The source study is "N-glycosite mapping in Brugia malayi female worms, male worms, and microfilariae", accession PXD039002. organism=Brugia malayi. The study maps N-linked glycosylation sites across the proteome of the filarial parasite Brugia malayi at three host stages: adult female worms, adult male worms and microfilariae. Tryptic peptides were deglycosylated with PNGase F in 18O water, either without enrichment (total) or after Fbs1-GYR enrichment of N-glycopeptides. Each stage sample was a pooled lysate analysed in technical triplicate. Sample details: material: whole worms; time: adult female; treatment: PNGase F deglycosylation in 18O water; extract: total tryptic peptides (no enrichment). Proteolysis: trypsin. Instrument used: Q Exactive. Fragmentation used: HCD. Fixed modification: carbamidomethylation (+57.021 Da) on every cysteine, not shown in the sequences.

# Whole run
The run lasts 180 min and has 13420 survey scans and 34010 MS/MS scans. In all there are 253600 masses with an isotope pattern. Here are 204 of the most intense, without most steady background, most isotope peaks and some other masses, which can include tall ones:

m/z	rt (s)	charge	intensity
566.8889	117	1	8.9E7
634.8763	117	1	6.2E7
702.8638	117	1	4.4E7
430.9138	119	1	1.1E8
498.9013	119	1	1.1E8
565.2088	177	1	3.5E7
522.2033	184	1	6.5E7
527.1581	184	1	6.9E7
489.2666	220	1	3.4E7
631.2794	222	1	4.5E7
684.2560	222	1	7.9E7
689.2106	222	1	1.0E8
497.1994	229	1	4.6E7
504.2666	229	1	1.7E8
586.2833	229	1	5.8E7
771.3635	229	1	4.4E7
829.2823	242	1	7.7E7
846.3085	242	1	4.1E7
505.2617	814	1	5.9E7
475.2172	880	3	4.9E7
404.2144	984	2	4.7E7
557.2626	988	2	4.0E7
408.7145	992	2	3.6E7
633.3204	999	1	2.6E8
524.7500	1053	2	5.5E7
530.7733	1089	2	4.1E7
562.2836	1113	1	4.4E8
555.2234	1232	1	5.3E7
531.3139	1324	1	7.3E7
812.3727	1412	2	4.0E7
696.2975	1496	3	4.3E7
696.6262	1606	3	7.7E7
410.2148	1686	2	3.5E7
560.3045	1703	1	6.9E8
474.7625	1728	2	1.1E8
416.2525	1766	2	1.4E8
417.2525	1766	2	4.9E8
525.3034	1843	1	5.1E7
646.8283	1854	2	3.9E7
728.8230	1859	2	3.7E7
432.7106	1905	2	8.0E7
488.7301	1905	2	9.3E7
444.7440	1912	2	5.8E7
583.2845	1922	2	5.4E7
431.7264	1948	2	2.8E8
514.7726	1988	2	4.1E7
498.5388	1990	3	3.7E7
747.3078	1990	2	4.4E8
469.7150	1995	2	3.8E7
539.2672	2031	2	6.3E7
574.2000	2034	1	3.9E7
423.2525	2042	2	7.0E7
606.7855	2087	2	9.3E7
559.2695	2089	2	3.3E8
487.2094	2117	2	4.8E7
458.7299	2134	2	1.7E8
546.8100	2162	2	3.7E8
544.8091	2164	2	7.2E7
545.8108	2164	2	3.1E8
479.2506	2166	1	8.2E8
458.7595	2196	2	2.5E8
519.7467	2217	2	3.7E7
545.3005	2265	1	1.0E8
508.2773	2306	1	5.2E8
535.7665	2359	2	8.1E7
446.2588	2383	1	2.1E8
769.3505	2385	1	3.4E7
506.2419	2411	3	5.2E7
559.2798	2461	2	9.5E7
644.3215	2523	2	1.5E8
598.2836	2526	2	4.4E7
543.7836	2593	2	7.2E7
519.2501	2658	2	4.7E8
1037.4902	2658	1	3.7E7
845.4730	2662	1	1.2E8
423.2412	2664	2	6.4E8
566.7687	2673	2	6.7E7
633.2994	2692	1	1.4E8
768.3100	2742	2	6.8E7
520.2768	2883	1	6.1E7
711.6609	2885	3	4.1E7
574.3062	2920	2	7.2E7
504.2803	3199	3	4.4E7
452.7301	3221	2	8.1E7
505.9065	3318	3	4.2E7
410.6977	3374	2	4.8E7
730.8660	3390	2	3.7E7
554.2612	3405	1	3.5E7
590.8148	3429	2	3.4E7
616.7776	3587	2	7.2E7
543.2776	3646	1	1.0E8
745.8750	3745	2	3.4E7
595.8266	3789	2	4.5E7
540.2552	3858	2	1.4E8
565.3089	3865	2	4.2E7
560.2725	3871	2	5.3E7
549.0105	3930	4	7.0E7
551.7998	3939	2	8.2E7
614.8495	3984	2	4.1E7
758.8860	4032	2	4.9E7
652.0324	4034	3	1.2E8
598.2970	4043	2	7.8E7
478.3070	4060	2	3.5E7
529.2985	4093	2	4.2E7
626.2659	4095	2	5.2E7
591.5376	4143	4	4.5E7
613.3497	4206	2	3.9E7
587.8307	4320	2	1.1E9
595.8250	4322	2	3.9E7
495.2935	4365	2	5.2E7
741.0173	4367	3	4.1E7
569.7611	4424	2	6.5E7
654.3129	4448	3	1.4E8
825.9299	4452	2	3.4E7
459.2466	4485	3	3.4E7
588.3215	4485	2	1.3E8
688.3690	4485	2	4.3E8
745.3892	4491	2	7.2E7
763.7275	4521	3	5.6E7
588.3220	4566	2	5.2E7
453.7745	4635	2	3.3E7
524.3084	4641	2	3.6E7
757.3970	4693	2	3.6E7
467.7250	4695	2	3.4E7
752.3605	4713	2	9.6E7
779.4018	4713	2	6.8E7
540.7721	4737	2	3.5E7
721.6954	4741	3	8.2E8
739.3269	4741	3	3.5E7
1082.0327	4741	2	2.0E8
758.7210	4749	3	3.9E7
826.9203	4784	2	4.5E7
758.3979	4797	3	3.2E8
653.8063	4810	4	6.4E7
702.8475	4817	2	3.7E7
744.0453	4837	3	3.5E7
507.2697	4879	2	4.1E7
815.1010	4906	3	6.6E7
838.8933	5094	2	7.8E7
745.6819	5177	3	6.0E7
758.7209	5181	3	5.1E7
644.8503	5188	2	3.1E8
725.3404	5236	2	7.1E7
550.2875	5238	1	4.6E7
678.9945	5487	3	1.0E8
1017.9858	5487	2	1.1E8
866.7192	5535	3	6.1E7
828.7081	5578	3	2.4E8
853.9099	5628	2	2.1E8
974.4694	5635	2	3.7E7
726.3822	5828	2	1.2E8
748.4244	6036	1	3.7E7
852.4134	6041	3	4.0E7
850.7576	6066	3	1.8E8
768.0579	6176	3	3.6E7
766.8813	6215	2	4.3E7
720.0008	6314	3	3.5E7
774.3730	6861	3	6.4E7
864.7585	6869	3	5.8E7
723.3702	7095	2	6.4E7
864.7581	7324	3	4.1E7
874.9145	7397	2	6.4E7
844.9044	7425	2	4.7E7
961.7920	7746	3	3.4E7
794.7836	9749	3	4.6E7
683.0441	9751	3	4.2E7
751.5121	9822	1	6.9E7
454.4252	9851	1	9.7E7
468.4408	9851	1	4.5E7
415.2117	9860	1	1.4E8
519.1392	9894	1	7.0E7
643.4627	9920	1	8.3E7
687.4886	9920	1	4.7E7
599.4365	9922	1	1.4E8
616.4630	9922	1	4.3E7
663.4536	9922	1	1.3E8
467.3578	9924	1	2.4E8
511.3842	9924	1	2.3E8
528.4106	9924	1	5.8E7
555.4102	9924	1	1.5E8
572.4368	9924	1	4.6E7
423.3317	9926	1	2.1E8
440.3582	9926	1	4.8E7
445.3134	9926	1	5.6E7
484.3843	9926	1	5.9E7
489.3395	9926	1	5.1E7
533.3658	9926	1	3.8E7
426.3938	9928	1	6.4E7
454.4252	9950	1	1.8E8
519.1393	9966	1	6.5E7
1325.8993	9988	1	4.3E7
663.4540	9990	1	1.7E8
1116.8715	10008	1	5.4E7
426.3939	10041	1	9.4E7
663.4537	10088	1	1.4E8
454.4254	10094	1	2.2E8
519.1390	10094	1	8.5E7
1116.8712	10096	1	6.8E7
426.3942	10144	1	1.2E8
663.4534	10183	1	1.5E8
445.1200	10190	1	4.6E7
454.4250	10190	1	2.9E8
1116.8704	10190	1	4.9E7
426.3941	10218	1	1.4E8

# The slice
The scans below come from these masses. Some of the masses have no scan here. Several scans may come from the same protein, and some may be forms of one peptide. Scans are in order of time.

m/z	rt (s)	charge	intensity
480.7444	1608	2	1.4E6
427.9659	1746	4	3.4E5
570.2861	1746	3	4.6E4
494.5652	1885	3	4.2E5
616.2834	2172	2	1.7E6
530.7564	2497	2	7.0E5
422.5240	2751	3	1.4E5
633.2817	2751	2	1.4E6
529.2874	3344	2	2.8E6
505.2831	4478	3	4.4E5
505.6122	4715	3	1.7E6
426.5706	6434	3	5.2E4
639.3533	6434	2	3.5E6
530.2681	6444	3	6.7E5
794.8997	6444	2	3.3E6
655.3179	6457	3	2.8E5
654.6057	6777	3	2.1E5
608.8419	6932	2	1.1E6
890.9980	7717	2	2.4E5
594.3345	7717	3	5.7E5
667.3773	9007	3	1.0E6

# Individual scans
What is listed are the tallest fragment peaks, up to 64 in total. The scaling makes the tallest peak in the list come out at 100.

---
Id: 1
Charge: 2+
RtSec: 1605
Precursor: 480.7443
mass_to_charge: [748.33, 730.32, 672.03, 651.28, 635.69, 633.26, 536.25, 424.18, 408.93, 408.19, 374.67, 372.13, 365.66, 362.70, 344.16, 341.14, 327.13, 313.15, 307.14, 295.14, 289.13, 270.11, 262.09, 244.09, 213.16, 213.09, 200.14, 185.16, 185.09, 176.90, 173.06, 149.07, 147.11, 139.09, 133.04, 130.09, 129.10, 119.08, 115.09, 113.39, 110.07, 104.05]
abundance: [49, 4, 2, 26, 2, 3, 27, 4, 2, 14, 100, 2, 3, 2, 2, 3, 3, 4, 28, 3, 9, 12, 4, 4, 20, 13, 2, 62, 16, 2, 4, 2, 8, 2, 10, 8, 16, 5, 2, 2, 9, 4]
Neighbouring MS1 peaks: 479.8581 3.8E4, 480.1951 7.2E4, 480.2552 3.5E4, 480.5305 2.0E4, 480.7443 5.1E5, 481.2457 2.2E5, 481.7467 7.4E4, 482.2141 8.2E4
Assigned peaks:
- 129.10: y1-18
- 130.09: y1-17
- 133.04: immonium C(cam)
- 147.11: y1
- 173.06: DG internal
- 185.09: PD-28 internal
- 185.16: a2
- 213.09: PD internal
- 213.16: b2
- 244.09: DGA internal
- 262.09: TC internal
- 270.11: PDG internal
- 289.13: y2-18
- 307.14: y2
- 341.14: PDGA internal
- 365.66: y7-18^2
- 374.67: y7^2
- 408.19: y3
- 536.25: y5
- 633.26: y6-18
- 651.28: y6
- 730.32: y7-18
- 748.33: y7
Peptide: LVPDGATCK (99%)
From: Large ribosomal subunit protein uL16 (bma-rpl-10.2, A0A0J9XX34)

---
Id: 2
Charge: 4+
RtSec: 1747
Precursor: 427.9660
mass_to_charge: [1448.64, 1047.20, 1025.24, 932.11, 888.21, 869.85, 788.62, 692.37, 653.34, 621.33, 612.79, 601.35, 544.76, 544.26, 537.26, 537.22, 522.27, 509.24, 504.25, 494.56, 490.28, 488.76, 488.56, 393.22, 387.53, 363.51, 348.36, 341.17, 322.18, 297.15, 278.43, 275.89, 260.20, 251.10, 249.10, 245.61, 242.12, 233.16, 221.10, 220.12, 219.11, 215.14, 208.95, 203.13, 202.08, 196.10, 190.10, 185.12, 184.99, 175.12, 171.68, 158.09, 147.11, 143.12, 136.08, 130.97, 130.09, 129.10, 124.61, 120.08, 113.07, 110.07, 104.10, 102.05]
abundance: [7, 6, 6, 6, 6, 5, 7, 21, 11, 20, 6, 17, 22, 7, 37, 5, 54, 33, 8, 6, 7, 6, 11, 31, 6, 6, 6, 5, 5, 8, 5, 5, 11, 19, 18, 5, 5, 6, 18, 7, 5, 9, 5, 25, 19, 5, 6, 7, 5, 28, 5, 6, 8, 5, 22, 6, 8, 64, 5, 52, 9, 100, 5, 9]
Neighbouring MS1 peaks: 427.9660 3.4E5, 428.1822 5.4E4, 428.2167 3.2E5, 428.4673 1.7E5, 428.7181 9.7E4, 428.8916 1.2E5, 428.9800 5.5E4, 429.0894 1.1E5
Assigned peaks:
- 102.05: immonium E
- 110.07: immonium H
- 120.08: immonium F
- 158.09: y1-17
- 175.12: y1
- 219.11: AF internal
- 322.18: y2
- 363.51: b9^3
- 393.22: y3
- 494.56: y12^3
- 504.25: y4-18
- 509.24: b8^2
- 522.27: y4
- 537.26: y13^3
- 544.26: y9^2
- 544.76: b9^2
- 612.79: y10^2
- 621.33: y5
- 692.37: y6
Peptide: VKEQHEEHAVEAFR (99%)
From: Large ribosomal subunit protein uL16 (bma-rpl-10.2, A0A0J9XX34)

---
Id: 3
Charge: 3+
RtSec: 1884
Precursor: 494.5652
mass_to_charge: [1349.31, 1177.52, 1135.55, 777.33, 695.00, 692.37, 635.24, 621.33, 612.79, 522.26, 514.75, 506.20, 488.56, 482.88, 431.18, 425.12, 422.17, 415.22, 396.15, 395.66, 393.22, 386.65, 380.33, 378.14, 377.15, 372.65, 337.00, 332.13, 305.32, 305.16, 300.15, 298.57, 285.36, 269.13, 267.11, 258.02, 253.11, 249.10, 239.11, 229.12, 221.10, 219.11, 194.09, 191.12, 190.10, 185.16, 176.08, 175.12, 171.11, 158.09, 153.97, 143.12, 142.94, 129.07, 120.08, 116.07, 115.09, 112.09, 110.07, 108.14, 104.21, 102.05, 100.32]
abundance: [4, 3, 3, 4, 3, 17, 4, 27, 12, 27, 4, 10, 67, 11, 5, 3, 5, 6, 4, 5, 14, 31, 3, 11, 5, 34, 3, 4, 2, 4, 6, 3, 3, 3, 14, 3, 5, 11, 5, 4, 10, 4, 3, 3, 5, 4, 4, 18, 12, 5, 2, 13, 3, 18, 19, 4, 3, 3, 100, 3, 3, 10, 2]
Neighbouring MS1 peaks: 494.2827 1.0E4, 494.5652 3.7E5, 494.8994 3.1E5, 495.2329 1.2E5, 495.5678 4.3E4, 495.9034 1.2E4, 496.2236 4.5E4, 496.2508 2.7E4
Relative to scan 2, this peptide measures about 227.16 Da lighter. The peaks in common include scan 2's y1, y3, y4, y5, y6 and y10^2. Shifted by that mass, divided by the ion's charge: scan 2's b8^2 to 395.66 (b6^2 here), b9^2 to 431.18 (b7^2 here).
Assigned peaks:
- 102.05: a1
- 110.07: immonium H
- 112.09: immonium R-17
- 120.08: immonium F
- 143.12: AV-28 internal
- 158.09: y1-17
- 171.11: AV internal
- 175.12: y1
- 191.12: AF-28 internal
- 219.11: AF internal
- 229.12: VE internal
- 239.11: HE-28 internal
- 249.10: HE-18 internal
- 267.11: HE internal
- 300.15: AVE internal
- 305.16: y2-17
- 377.15: b3-18
- 378.14: b3-17
- 386.65: b6-18^2
- 393.22: y3
- 395.66: b6^2
- 396.15: HEE internal
- 415.22: y7^2
- 422.17: b7-18^2
- 431.18: b7^2
- 488.56: precursor-18^3
- 506.20: b4-18
- 522.26: y4
- 612.79: y10^2
- 621.33: y5
- 635.24: b5-18
- 692.37: y6
Peptide: EQHEEHAVEAFR (99%)
From: Large ribosomal subunit protein uL16 (bma-rpl-10.2, A0A0J9XX34)

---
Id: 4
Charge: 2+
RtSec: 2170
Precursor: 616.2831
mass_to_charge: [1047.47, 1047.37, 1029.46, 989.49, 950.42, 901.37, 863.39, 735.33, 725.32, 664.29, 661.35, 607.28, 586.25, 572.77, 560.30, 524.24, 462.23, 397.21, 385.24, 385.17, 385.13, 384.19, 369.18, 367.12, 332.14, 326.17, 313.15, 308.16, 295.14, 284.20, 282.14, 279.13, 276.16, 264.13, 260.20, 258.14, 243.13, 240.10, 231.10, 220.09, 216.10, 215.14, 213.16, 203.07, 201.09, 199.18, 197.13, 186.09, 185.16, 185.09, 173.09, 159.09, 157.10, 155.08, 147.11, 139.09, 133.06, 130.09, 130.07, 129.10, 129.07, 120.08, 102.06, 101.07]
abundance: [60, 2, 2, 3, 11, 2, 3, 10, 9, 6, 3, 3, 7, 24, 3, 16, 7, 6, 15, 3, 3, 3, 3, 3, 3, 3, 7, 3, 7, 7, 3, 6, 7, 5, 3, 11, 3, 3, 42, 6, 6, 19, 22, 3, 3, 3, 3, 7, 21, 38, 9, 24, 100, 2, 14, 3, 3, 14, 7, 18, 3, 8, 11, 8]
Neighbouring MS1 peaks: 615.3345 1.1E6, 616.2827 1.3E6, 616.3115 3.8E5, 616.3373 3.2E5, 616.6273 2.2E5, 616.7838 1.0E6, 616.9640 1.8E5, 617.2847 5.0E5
Assigned peaks:
- 101.07: immonium Q
- 102.06: immonium E
- 129.10: y1-18
- 130.09: y1-17
- 147.11: y1
- 157.10: a2
- 159.09: immonium W
- 185.09: b2
- 203.07: SD internal
- 216.10: SQ internal
- 258.14: y2-18
- 264.13: b3-18
- 276.16: y2
- 282.14: b3
- 295.14: PSQ-18 internal
- 313.15: PSQ internal
- 369.18: b4
- 384.19: PSQA internal
- 462.23: y3
- 524.24: y9^2
- 572.77: y10^2
- 586.25: PSQASD internal
- 607.28: precursor-18^2
- 664.29: y5
- 735.33: y6
- 863.39: y7
- 950.42: y8
- 1029.46: y9-18
- 1047.47: y9
Peptide: SPPSQASDWEK (99%)
From: Adenylosuccinate synthetase (Bm1_50695, A8QE42)

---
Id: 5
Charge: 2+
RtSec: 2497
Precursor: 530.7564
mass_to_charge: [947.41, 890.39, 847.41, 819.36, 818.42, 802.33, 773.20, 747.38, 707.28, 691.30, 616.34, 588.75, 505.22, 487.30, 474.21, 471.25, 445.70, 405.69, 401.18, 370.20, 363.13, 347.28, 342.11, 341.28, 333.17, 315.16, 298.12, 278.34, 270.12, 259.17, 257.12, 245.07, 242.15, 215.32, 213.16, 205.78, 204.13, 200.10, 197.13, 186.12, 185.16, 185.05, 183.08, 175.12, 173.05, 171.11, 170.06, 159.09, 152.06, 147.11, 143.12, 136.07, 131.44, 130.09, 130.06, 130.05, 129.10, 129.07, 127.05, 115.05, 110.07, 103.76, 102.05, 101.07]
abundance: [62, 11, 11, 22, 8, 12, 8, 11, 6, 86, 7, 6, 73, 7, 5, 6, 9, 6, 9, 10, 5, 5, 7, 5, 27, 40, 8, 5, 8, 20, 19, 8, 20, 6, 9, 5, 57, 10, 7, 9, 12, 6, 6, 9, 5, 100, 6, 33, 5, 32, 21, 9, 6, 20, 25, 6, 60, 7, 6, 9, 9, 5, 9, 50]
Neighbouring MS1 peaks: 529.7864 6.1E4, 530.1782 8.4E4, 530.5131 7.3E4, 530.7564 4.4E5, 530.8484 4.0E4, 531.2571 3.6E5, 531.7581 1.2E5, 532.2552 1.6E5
Assigned peaks:
- 101.07: immonium Q
- 102.05: immonium E
- 129.07: GA internal
- 129.10: y1-18
- 130.09: y1-17
- 143.12: a2
- 147.11: y1
- 159.09: immonium W
- 171.11: b2
- 173.05: GD internal
- 186.12: y2-18
- 200.10: AQ internal
- 204.13: y2
- 242.15: b3
- 245.07: DE internal
- 257.12: GAQ internal
- 315.16: y3-18
- 333.17: y3
- 370.20: b4
- 401.18: y7-18^2
- 445.70: y8^2
- 474.21: y9^2
- 505.22: y5
- 691.30: y6
- 802.33: y7-17
- 819.36: y7
- 890.39: y8
- 947.41: y9
Peptide: LGAQWGDEGK (99%)
From: Adenylosuccinate synthetase (Bm1_50695, A8QE42)

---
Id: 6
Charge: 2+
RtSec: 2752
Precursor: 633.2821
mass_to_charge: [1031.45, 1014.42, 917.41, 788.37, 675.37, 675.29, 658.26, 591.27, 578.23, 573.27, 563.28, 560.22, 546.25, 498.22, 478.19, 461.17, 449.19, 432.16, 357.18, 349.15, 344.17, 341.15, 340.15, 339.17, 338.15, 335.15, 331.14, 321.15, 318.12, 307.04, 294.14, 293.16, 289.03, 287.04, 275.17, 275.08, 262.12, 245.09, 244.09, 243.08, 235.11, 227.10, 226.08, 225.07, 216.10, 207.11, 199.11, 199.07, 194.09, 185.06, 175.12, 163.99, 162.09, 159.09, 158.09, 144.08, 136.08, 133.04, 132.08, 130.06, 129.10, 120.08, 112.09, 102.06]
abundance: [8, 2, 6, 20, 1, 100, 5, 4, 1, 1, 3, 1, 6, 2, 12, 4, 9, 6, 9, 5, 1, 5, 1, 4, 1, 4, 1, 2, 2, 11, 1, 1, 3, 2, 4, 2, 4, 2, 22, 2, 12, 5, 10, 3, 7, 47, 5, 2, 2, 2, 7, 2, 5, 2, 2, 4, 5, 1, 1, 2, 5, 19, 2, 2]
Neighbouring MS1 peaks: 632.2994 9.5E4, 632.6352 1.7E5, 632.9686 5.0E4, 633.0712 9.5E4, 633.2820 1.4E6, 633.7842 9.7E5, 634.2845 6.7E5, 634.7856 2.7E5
Assigned peaks:
- 102.06: immonium E
- 112.09: immonium R-17
- 120.08: immonium F
- 133.04: immonium C(cam)
- 158.09: y1-17
- 175.12: y1
- 199.11: PE-28 internal
- 207.11: a2
- 216.10: NE-28 internal
- 226.08: NE-18 internal
- 227.10: PE internal
- 235.11: b2
- 244.09: NE internal
- 262.12: FN internal
- 275.08: NC internal
- 318.12: y2-17
- 321.15: a3
- 331.14: b3-18
- 335.15: y2
- 338.15: y5^2
- 339.17: NEL-18 internal
- 341.15: PEN internal
- 349.15: b3
- 357.18: NEL internal
- 432.16: y3-17
- 449.19: y3
- 461.17: b4-17
- 478.19: b4
- 560.22: y4-18
- 563.28: a5
- 573.27: b5-18
- 578.23: y4
- 591.27: b5
- 658.26: y5-17
- 675.29: y5
- 788.37: y6
- 917.41: y7
- 1014.42: y8-17
- 1031.45: y8
Peptide: SFNELPENCR (99%)
From: Adenylosuccinate synthetase (Bm1_50695, A8QE42)

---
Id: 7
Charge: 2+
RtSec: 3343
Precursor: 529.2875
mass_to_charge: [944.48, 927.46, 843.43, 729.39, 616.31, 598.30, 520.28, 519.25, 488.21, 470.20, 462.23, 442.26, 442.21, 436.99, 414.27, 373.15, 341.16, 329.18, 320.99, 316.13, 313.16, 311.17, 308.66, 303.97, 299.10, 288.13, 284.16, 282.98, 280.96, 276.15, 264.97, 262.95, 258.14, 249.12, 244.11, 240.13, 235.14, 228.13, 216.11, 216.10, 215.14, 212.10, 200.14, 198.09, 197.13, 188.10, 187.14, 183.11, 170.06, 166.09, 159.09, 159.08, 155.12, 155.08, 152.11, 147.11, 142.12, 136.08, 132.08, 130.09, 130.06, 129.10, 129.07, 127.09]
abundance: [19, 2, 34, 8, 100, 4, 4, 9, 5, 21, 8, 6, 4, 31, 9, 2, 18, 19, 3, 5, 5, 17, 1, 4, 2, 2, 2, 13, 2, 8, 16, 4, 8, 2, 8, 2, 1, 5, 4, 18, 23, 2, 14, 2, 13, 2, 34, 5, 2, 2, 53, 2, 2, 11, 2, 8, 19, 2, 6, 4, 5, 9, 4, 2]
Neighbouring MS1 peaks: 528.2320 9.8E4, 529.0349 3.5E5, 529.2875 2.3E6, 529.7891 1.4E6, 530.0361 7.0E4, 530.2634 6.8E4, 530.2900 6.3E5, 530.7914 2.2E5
Assigned peaks:
- 127.09: PG-28 internal
- 129.10: y1-18
- 130.09: y1-17
- 147.11: y1
- 155.08: PG internal
- 159.09: immonium W
- 187.14: a2
- 188.10: TN-28 internal
- 197.13: b2-18
- 198.09: TN-18 internal
- 200.14: NI-28 internal
- 215.14: b2
- 216.10: TN internal
- 216.11: GW-28 internal
- 228.13: NI internal
- 244.11: GW internal
- 258.14: y2-18
- 276.15: y2
- 288.13: WE-28 internal
- 308.66: y5^2
- 311.17: b3-18
- 316.13: WE internal
- 329.18: b3
- 341.16: PGW internal
- 373.15: GWE internal
- 414.27: a4
- 442.26: b4
- 462.23: y3
- 470.20: PGWE internal
- 519.25: y4
- 520.28: precursor-18^2
- 598.30: y5-18
- 616.31: y5
- 729.39: y6
- 843.43: y7
- 927.46: y8-17
- 944.48: y8
Peptide: ITNIPGWEK (99%)
From: Adenylosuccinate synthetase (Bm1_50695, A8QE42)

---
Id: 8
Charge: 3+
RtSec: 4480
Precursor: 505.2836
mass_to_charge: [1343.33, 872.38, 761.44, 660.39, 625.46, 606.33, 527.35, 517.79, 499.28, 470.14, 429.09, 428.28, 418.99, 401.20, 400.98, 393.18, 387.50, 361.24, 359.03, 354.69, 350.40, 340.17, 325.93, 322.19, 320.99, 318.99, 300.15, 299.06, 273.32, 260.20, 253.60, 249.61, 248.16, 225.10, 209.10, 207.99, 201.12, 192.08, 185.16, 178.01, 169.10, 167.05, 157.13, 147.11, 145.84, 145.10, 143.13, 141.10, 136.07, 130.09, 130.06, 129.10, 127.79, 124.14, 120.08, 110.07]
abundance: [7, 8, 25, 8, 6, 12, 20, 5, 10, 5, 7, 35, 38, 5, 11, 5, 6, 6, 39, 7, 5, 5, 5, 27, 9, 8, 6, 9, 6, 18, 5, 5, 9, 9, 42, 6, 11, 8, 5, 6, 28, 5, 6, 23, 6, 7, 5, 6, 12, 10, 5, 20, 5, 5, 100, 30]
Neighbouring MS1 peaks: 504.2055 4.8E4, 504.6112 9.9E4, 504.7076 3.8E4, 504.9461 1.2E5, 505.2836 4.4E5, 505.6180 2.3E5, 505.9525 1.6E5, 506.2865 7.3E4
Assigned peaks:
- 110.07: immonium H
- 120.08: immonium F
- 129.10: y1-18
- 130.09: y1-17
- 147.11: y1
- 209.10: b2
- 248.16: y2
- 300.15: DIA internal
- 322.19: b3
- 361.24: y3
- 401.20: TDIA internal
- 499.28: precursor-18^3
- 527.35: y5-18
- 606.33: b6
- 660.39: y6
- 761.44: y7
Peptide: AHLINGFTDIALTK (99%)
From: Adenylosuccinate synthetase (Bm1_50695, A8QE42)

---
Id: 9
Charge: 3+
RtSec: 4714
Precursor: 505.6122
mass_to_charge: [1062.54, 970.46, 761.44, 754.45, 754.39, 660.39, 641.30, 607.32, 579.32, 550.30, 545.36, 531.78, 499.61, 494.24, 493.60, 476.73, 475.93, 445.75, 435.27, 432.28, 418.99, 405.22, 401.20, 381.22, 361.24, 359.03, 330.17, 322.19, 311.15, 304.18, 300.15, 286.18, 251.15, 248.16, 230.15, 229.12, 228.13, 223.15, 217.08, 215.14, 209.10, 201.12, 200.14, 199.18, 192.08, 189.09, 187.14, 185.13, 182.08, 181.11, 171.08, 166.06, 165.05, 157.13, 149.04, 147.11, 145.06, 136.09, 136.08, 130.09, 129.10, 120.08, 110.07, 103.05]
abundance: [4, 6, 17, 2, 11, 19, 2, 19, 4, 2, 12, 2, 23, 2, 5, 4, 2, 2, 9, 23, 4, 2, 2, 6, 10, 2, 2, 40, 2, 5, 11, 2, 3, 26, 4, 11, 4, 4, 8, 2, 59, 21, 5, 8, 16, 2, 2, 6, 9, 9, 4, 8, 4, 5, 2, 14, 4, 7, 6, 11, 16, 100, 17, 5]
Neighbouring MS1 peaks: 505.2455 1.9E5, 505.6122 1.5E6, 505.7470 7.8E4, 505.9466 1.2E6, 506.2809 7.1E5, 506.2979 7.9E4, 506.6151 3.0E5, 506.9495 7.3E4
Relative to scan 8, this peptide measures about 0.99 Da heavier. Recurring here: that scan's b2, b3, y1, y2, y3, y6 and y7. Moved by the same mass: scan 8's b6 to 607.32.
Assigned peaks:
- 110.07: immonium H
- 120.08: immonium F
- 129.10: y1-18
- 130.09: y1-17
- 147.11: y1
- 157.13: IA-28 internal
- 181.11: a2
- 185.13: IA internal
- 187.14: LT-28 internal
- 189.09: TD-28 internal
- 201.12: IN(+0.98)-28 internal
- 209.10: b2
- 215.14: LT internal
- 217.08: TD internal
- 223.15: HL-28 internal
- 229.12: IN(+0.98) internal
- 230.15: y2-18
- 248.16: y2
- 251.15: HL internal
- 286.18: ALT internal
- 300.15: DIA internal
- 304.18: b3-18
- 322.19: b3
- 330.17: TDI internal
- 361.24: y3
- 381.22: y7^2
- 401.20: TDIA internal
- 432.28: y4
- 435.27: b4
- 445.75: y8-18^2
- 476.73: b9-18^2
- 499.61: precursor-18^3
- 531.78: y10-18^2
- 545.36: y5
- 550.30: b5
- 579.32: a6
- 607.32: b6
- 660.39: y6
- 754.39: b7
- 761.44: y7
- 970.46: b9
- 1062.54: y10-18
Peptide: AHLIN(+0.98)GFTDIALTK (99%)
From: Adenylosuccinate synthetase (Bm1_50695, A8QE42)

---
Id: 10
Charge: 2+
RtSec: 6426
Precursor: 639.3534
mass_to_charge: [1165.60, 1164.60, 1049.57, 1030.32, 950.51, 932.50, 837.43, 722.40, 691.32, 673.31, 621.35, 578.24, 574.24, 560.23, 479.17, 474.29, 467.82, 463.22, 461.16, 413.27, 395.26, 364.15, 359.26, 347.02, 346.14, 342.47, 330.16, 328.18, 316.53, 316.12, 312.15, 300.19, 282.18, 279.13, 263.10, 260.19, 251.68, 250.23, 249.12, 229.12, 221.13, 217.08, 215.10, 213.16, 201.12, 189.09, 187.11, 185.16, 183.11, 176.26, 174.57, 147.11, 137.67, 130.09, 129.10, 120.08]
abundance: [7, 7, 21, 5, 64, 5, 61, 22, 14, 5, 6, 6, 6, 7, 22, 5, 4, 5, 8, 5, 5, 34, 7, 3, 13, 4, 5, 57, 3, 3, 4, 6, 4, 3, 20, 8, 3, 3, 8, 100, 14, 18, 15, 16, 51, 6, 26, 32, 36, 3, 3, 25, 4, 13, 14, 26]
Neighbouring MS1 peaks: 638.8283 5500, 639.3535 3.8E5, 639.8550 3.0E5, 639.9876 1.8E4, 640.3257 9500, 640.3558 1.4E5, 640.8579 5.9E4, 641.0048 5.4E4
Assigned peaks:
- 120.08: immonium F
- 129.10: y1-18
- 130.09: y1-17
- 147.11: y1
- 185.16: VL-28 internal
- 187.11: DV-28 internal
- 189.09: DT-28 internal
- 201.12: a2
- 213.16: VL internal
- 215.10: DV internal
- 217.08: DT internal
- 221.13: TF-28 internal
- 229.12: b2
- 249.12: TF internal
- 260.19: y2
- 263.10: FD internal
- 300.19: a3
- 312.15: LDT-18 internal
- 328.18: b3
- 330.16: LDT internal
- 346.14: DTF-18 internal
- 359.26: y3
- 364.15: DTF internal
- 463.22: TFDV internal
- 474.29: y4
- 479.17: DTFD internal
- 621.35: y5
- 722.40: y6
- 837.43: y7
- 932.50: y8-18
- 950.51: y8
- 1049.57: y9
- 1164.60: y10
- 1165.60: y10 M+1
Peptide: LDVLDTFDVIK (99%)
From: Adenylosuccinate synthetase (Bm1_50695, A8QE42)

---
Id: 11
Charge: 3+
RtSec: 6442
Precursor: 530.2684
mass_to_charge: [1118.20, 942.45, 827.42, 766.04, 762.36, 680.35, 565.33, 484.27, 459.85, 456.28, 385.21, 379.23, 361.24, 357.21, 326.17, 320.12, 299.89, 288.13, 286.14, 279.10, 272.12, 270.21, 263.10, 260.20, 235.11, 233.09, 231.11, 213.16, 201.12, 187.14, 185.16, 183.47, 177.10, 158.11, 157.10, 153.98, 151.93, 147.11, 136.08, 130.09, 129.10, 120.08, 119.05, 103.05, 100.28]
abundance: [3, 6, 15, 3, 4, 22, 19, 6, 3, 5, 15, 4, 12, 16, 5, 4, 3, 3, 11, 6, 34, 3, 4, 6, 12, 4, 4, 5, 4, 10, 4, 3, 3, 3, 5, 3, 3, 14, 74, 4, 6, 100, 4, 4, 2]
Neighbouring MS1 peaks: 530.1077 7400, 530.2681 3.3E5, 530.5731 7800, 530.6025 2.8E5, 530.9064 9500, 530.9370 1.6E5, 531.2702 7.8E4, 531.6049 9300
Assigned peaks:
- 120.08: immonium F
- 129.10: a2
- 130.09: y1-17
- 136.08: immonium Y
- 147.11: y1
- 157.10: b2
- 185.16: LV-28 internal
- 213.16: LV internal
- 235.11: DF-28 internal
- 260.20: y2
- 263.10: DF internal
- 272.12: b3
- 279.10: YD internal
- 286.14: GDL internal
- 320.12: FDG internal
- 357.21: a4
- 361.24: y3
- 385.21: b4
- 456.28: a5
- 484.27: b5
- 565.33: y5
- 680.35: y6
- 762.36: b7
- 827.42: y7
- 942.45: y8
Peptide: VGDLVYDFDGFTLK (99%)
From: Adenylosuccinate synthetase (Bm1_50695, A8QE42)

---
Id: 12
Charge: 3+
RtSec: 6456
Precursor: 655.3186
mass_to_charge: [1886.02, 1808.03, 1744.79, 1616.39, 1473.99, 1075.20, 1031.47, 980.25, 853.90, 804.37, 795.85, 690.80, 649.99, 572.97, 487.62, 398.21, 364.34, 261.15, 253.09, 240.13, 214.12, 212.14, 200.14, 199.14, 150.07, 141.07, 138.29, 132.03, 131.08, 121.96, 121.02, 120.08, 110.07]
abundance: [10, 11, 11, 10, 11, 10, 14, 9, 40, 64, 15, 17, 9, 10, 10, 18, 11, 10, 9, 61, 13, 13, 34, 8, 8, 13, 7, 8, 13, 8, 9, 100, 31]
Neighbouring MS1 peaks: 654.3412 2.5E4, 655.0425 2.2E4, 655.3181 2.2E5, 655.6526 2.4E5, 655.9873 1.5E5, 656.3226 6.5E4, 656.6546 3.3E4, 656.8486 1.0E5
Assigned peaks:
- 110.07: immonium H
- 120.08: immonium F
- 131.08: y2^2
- 141.07: b2-18
- 199.14: VV internal
- 214.12: VN internal
- 240.13: b3-18
- 253.09: DH internal
- 261.15: y2
- 398.21: y3
- 690.80: y11^2
- 795.85: y13-17^2
- 804.37: y13^2
- 853.90: y14^2
- 1031.47: y8
Peptide: GTVVNLDSFFEELDHNK (90%)
From: Adenylosuccinate synthetase (Bm1_50695, A8QE42)

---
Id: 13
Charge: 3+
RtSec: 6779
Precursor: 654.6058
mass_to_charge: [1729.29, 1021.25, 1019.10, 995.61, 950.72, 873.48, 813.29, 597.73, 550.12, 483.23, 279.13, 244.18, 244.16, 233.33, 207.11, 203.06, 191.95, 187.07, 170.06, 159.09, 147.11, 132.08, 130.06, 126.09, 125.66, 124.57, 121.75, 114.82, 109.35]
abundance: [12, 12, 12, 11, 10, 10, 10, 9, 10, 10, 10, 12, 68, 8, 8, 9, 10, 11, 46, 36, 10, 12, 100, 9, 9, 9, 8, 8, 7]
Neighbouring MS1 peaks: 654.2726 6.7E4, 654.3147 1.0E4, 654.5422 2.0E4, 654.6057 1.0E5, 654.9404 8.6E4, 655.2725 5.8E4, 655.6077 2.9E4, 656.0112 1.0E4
Assigned peaks: nothing assigned
Peptide: none found

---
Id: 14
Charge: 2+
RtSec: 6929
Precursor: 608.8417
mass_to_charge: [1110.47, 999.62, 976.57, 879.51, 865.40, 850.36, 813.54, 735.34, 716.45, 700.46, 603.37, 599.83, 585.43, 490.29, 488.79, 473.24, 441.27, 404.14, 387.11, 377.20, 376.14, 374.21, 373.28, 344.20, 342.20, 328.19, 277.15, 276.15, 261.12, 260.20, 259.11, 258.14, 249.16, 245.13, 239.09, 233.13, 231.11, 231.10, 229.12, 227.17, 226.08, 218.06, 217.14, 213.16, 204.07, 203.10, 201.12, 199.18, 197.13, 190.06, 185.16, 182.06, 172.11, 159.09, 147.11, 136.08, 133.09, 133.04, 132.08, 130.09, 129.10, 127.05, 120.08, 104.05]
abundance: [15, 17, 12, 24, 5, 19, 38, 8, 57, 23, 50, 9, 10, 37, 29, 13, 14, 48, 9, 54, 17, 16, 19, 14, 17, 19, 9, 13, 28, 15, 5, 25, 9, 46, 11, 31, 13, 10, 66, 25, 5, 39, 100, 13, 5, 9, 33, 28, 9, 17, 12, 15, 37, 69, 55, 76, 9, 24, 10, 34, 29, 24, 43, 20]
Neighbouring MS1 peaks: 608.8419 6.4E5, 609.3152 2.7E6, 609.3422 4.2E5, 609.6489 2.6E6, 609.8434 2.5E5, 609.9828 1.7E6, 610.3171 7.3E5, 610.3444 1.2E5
Assigned peaks:
- 129.10: y1-18
- 130.09: y1-17
- 133.04: a1
- 147.11: y1
- 159.09: immonium W
- 190.06: a2
- 218.06: b2
- 260.20: y2
- 328.19: DLV internal
- 342.20: IDL internal
- 373.28: y3
- 376.14: a3
- 404.14: b3
- 441.27: IDLV internal
- 585.43: y5
- 599.83: precursor-18^2
- 700.46: y6
- 813.54: y7
- 999.62: y8
Peptide: CGWIDLVLLK (99%)
From: Adenylosuccinate synthetase (Bm1_50695, A8QE42)

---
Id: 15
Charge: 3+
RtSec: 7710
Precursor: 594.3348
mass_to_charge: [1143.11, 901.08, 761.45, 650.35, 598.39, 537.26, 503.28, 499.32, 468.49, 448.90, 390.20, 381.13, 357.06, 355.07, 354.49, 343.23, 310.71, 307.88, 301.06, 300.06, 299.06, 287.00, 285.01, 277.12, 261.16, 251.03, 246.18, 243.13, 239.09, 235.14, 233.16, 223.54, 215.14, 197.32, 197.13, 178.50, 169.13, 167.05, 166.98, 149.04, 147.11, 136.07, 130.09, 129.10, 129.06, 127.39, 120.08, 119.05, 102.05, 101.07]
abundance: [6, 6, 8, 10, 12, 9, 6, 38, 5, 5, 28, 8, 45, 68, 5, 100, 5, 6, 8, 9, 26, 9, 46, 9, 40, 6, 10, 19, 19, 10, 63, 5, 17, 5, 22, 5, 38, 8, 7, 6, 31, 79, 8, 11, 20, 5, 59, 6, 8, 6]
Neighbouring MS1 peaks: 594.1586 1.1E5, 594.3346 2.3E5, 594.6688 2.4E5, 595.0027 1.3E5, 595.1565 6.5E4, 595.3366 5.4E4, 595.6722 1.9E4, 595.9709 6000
Assigned peaks:
- 101.07: immonium Q
- 102.05: immonium E
- 120.08: immonium F
- 129.10: y1-18
- 130.09: y1-17
- 136.07: immonium Y
- 147.11: y1
- 169.13: VP-28 internal
- 197.13: VP internal
- 215.14: IE-28 internal
- 233.16: a2
- 243.13: IE internal
- 246.18: y2
- 261.16: b2
- 277.12: EF internal
- 343.23: y3
- 390.20: FIE internal
- 499.32: y5
- 503.28: b4
- 537.26: FIEF internal
- 598.39: y6
- 650.35: b5
- 761.45: y7
Peptide: IFIEFIEQYVGVPVK (98%)
From: Adenylosuccinate synthetase (Bm1_50695, A8QE42)

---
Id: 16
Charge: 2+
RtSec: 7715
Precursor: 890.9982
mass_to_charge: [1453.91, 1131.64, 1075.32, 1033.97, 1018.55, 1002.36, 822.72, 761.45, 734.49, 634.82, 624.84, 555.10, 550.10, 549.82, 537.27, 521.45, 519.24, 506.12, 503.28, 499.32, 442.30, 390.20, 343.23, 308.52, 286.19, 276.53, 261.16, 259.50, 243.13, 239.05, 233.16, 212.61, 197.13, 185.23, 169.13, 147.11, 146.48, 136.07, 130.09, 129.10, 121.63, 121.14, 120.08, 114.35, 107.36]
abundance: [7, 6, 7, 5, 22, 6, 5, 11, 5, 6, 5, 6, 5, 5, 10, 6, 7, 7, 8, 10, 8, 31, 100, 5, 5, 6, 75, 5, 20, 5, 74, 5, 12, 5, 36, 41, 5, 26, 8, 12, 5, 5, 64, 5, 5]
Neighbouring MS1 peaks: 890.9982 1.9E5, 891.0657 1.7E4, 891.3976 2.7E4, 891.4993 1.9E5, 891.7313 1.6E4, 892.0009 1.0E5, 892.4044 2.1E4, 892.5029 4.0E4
Same neutral mass as scan 15, in a different charge state and at about the same time. Recurring here: that scan's b2, b4, y1, y3, y5 and y7.
Assigned peaks:
- 120.08: immonium F
- 129.10: y1-18
- 130.09: y1-17
- 136.07: immonium Y
- 147.11: y1
- 169.13: VP-28 internal
- 197.13: VP internal
- 233.16: a2
- 243.13: IE internal
- 261.16: b2
- 343.23: y3
- 390.20: FIE internal
- 442.30: y4
- 499.32: y5
- 503.28: b4
- 519.24: EFIE internal
- 537.27: FIEF internal
- 761.45: y7
- 1018.55: y9
- 1131.64: y10
Peptide: IFIEFIEQYVGVPVK (98%)
From: Adenylosuccinate synthetase (Bm1_50695, A8QE42)

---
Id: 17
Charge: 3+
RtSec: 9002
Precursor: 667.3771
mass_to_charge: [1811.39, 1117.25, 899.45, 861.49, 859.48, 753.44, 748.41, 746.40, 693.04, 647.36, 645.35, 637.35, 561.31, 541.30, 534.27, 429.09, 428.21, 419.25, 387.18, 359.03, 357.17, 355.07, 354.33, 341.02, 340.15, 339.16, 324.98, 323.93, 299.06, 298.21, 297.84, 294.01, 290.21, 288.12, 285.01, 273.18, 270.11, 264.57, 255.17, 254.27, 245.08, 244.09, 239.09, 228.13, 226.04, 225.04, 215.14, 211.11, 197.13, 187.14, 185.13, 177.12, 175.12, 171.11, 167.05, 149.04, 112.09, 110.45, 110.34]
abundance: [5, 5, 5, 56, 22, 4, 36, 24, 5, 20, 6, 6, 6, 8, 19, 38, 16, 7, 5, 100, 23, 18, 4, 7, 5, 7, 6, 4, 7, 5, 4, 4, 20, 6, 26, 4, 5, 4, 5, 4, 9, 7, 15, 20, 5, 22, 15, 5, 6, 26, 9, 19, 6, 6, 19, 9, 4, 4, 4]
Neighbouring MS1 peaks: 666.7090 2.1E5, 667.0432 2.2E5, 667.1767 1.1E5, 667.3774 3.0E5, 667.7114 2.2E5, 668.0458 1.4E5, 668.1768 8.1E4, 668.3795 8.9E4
Assigned peaks:
- 112.09: immonium R-17
- 175.12: y1
- 211.11: b2-17
- 228.13: b2
- 339.16: b3-18
- 340.15: b3-17
- 357.17: b3
- 541.30: b5
- 637.35: b6-17
- 645.35: y5
- 746.40: y6
- 753.44: b7
- 859.48: y7
Peptide: LNELALVADTVITLDELR as its M+2 isotope (90%)
From: Adenylosuccinate synthetase (Bm1_50695, A8QE42)

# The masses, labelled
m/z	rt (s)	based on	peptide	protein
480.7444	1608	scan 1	LVPDGATCK	bma-rpl-10.2
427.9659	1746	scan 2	VKEQHEEHAVEAFR	bma-rpl-10.2
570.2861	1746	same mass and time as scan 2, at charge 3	VKEQHEEHAVEAFR	bma-rpl-10.2
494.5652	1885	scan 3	EQHEEHAVEAFR	bma-rpl-10.2
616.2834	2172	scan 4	SPPSQASDWEK	Bm1_50695
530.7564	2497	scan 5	LGAQWGDEGK	Bm1_50695
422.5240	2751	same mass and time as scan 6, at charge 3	SFNELPENCR	Bm1_50695
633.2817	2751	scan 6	SFNELPENCR	Bm1_50695
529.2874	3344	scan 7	ITNIPGWEK	Bm1_50695
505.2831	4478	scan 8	AHLINGFTDIALTK	Bm1_50695
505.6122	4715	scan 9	AHLIN(+0.98)GFTDIALTK	Bm1_50695
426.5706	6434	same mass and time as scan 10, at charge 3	LDVLDTFDVIK	Bm1_50695
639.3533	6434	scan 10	LDVLDTFDVIK	Bm1_50695
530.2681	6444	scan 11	VGDLVYDFDGFTLK	Bm1_50695
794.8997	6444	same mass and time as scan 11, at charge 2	VGDLVYDFDGFTLK	Bm1_50695
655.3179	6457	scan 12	GTVVNLDSFFEELDHNK	Bm1_50695
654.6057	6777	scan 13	no label	-
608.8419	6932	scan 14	CGWIDLVLLK	Bm1_50695
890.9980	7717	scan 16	IFIEFIEQYVGVPVK	Bm1_50695
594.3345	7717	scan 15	IFIEFIEQYVGVPVK	Bm1_50695
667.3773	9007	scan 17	LNELALVADTVITLDELR as its M+2 isotope	Bm1_50695

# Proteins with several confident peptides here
- Scans 1, 2 and 3: 3 peptides of Large ribosomal subunit protein uL16 (bma-rpl-10.2, A0A0J9XX34). These scans cover residues 140-153 and 190-198 of its 214 residues.
- Scans 4, 5, 6, 7, 8, 9, 10, 11, 12, 14, 15, 16 and 17: 11 peptides of Adenylosuccinate synthetase (Bm1_50695, A8QE42). These scans cover residues 14-23, 80-105, 158-171, 204-221, 316-325, 327-351, 365-375 and 395-419 of its 435 residues.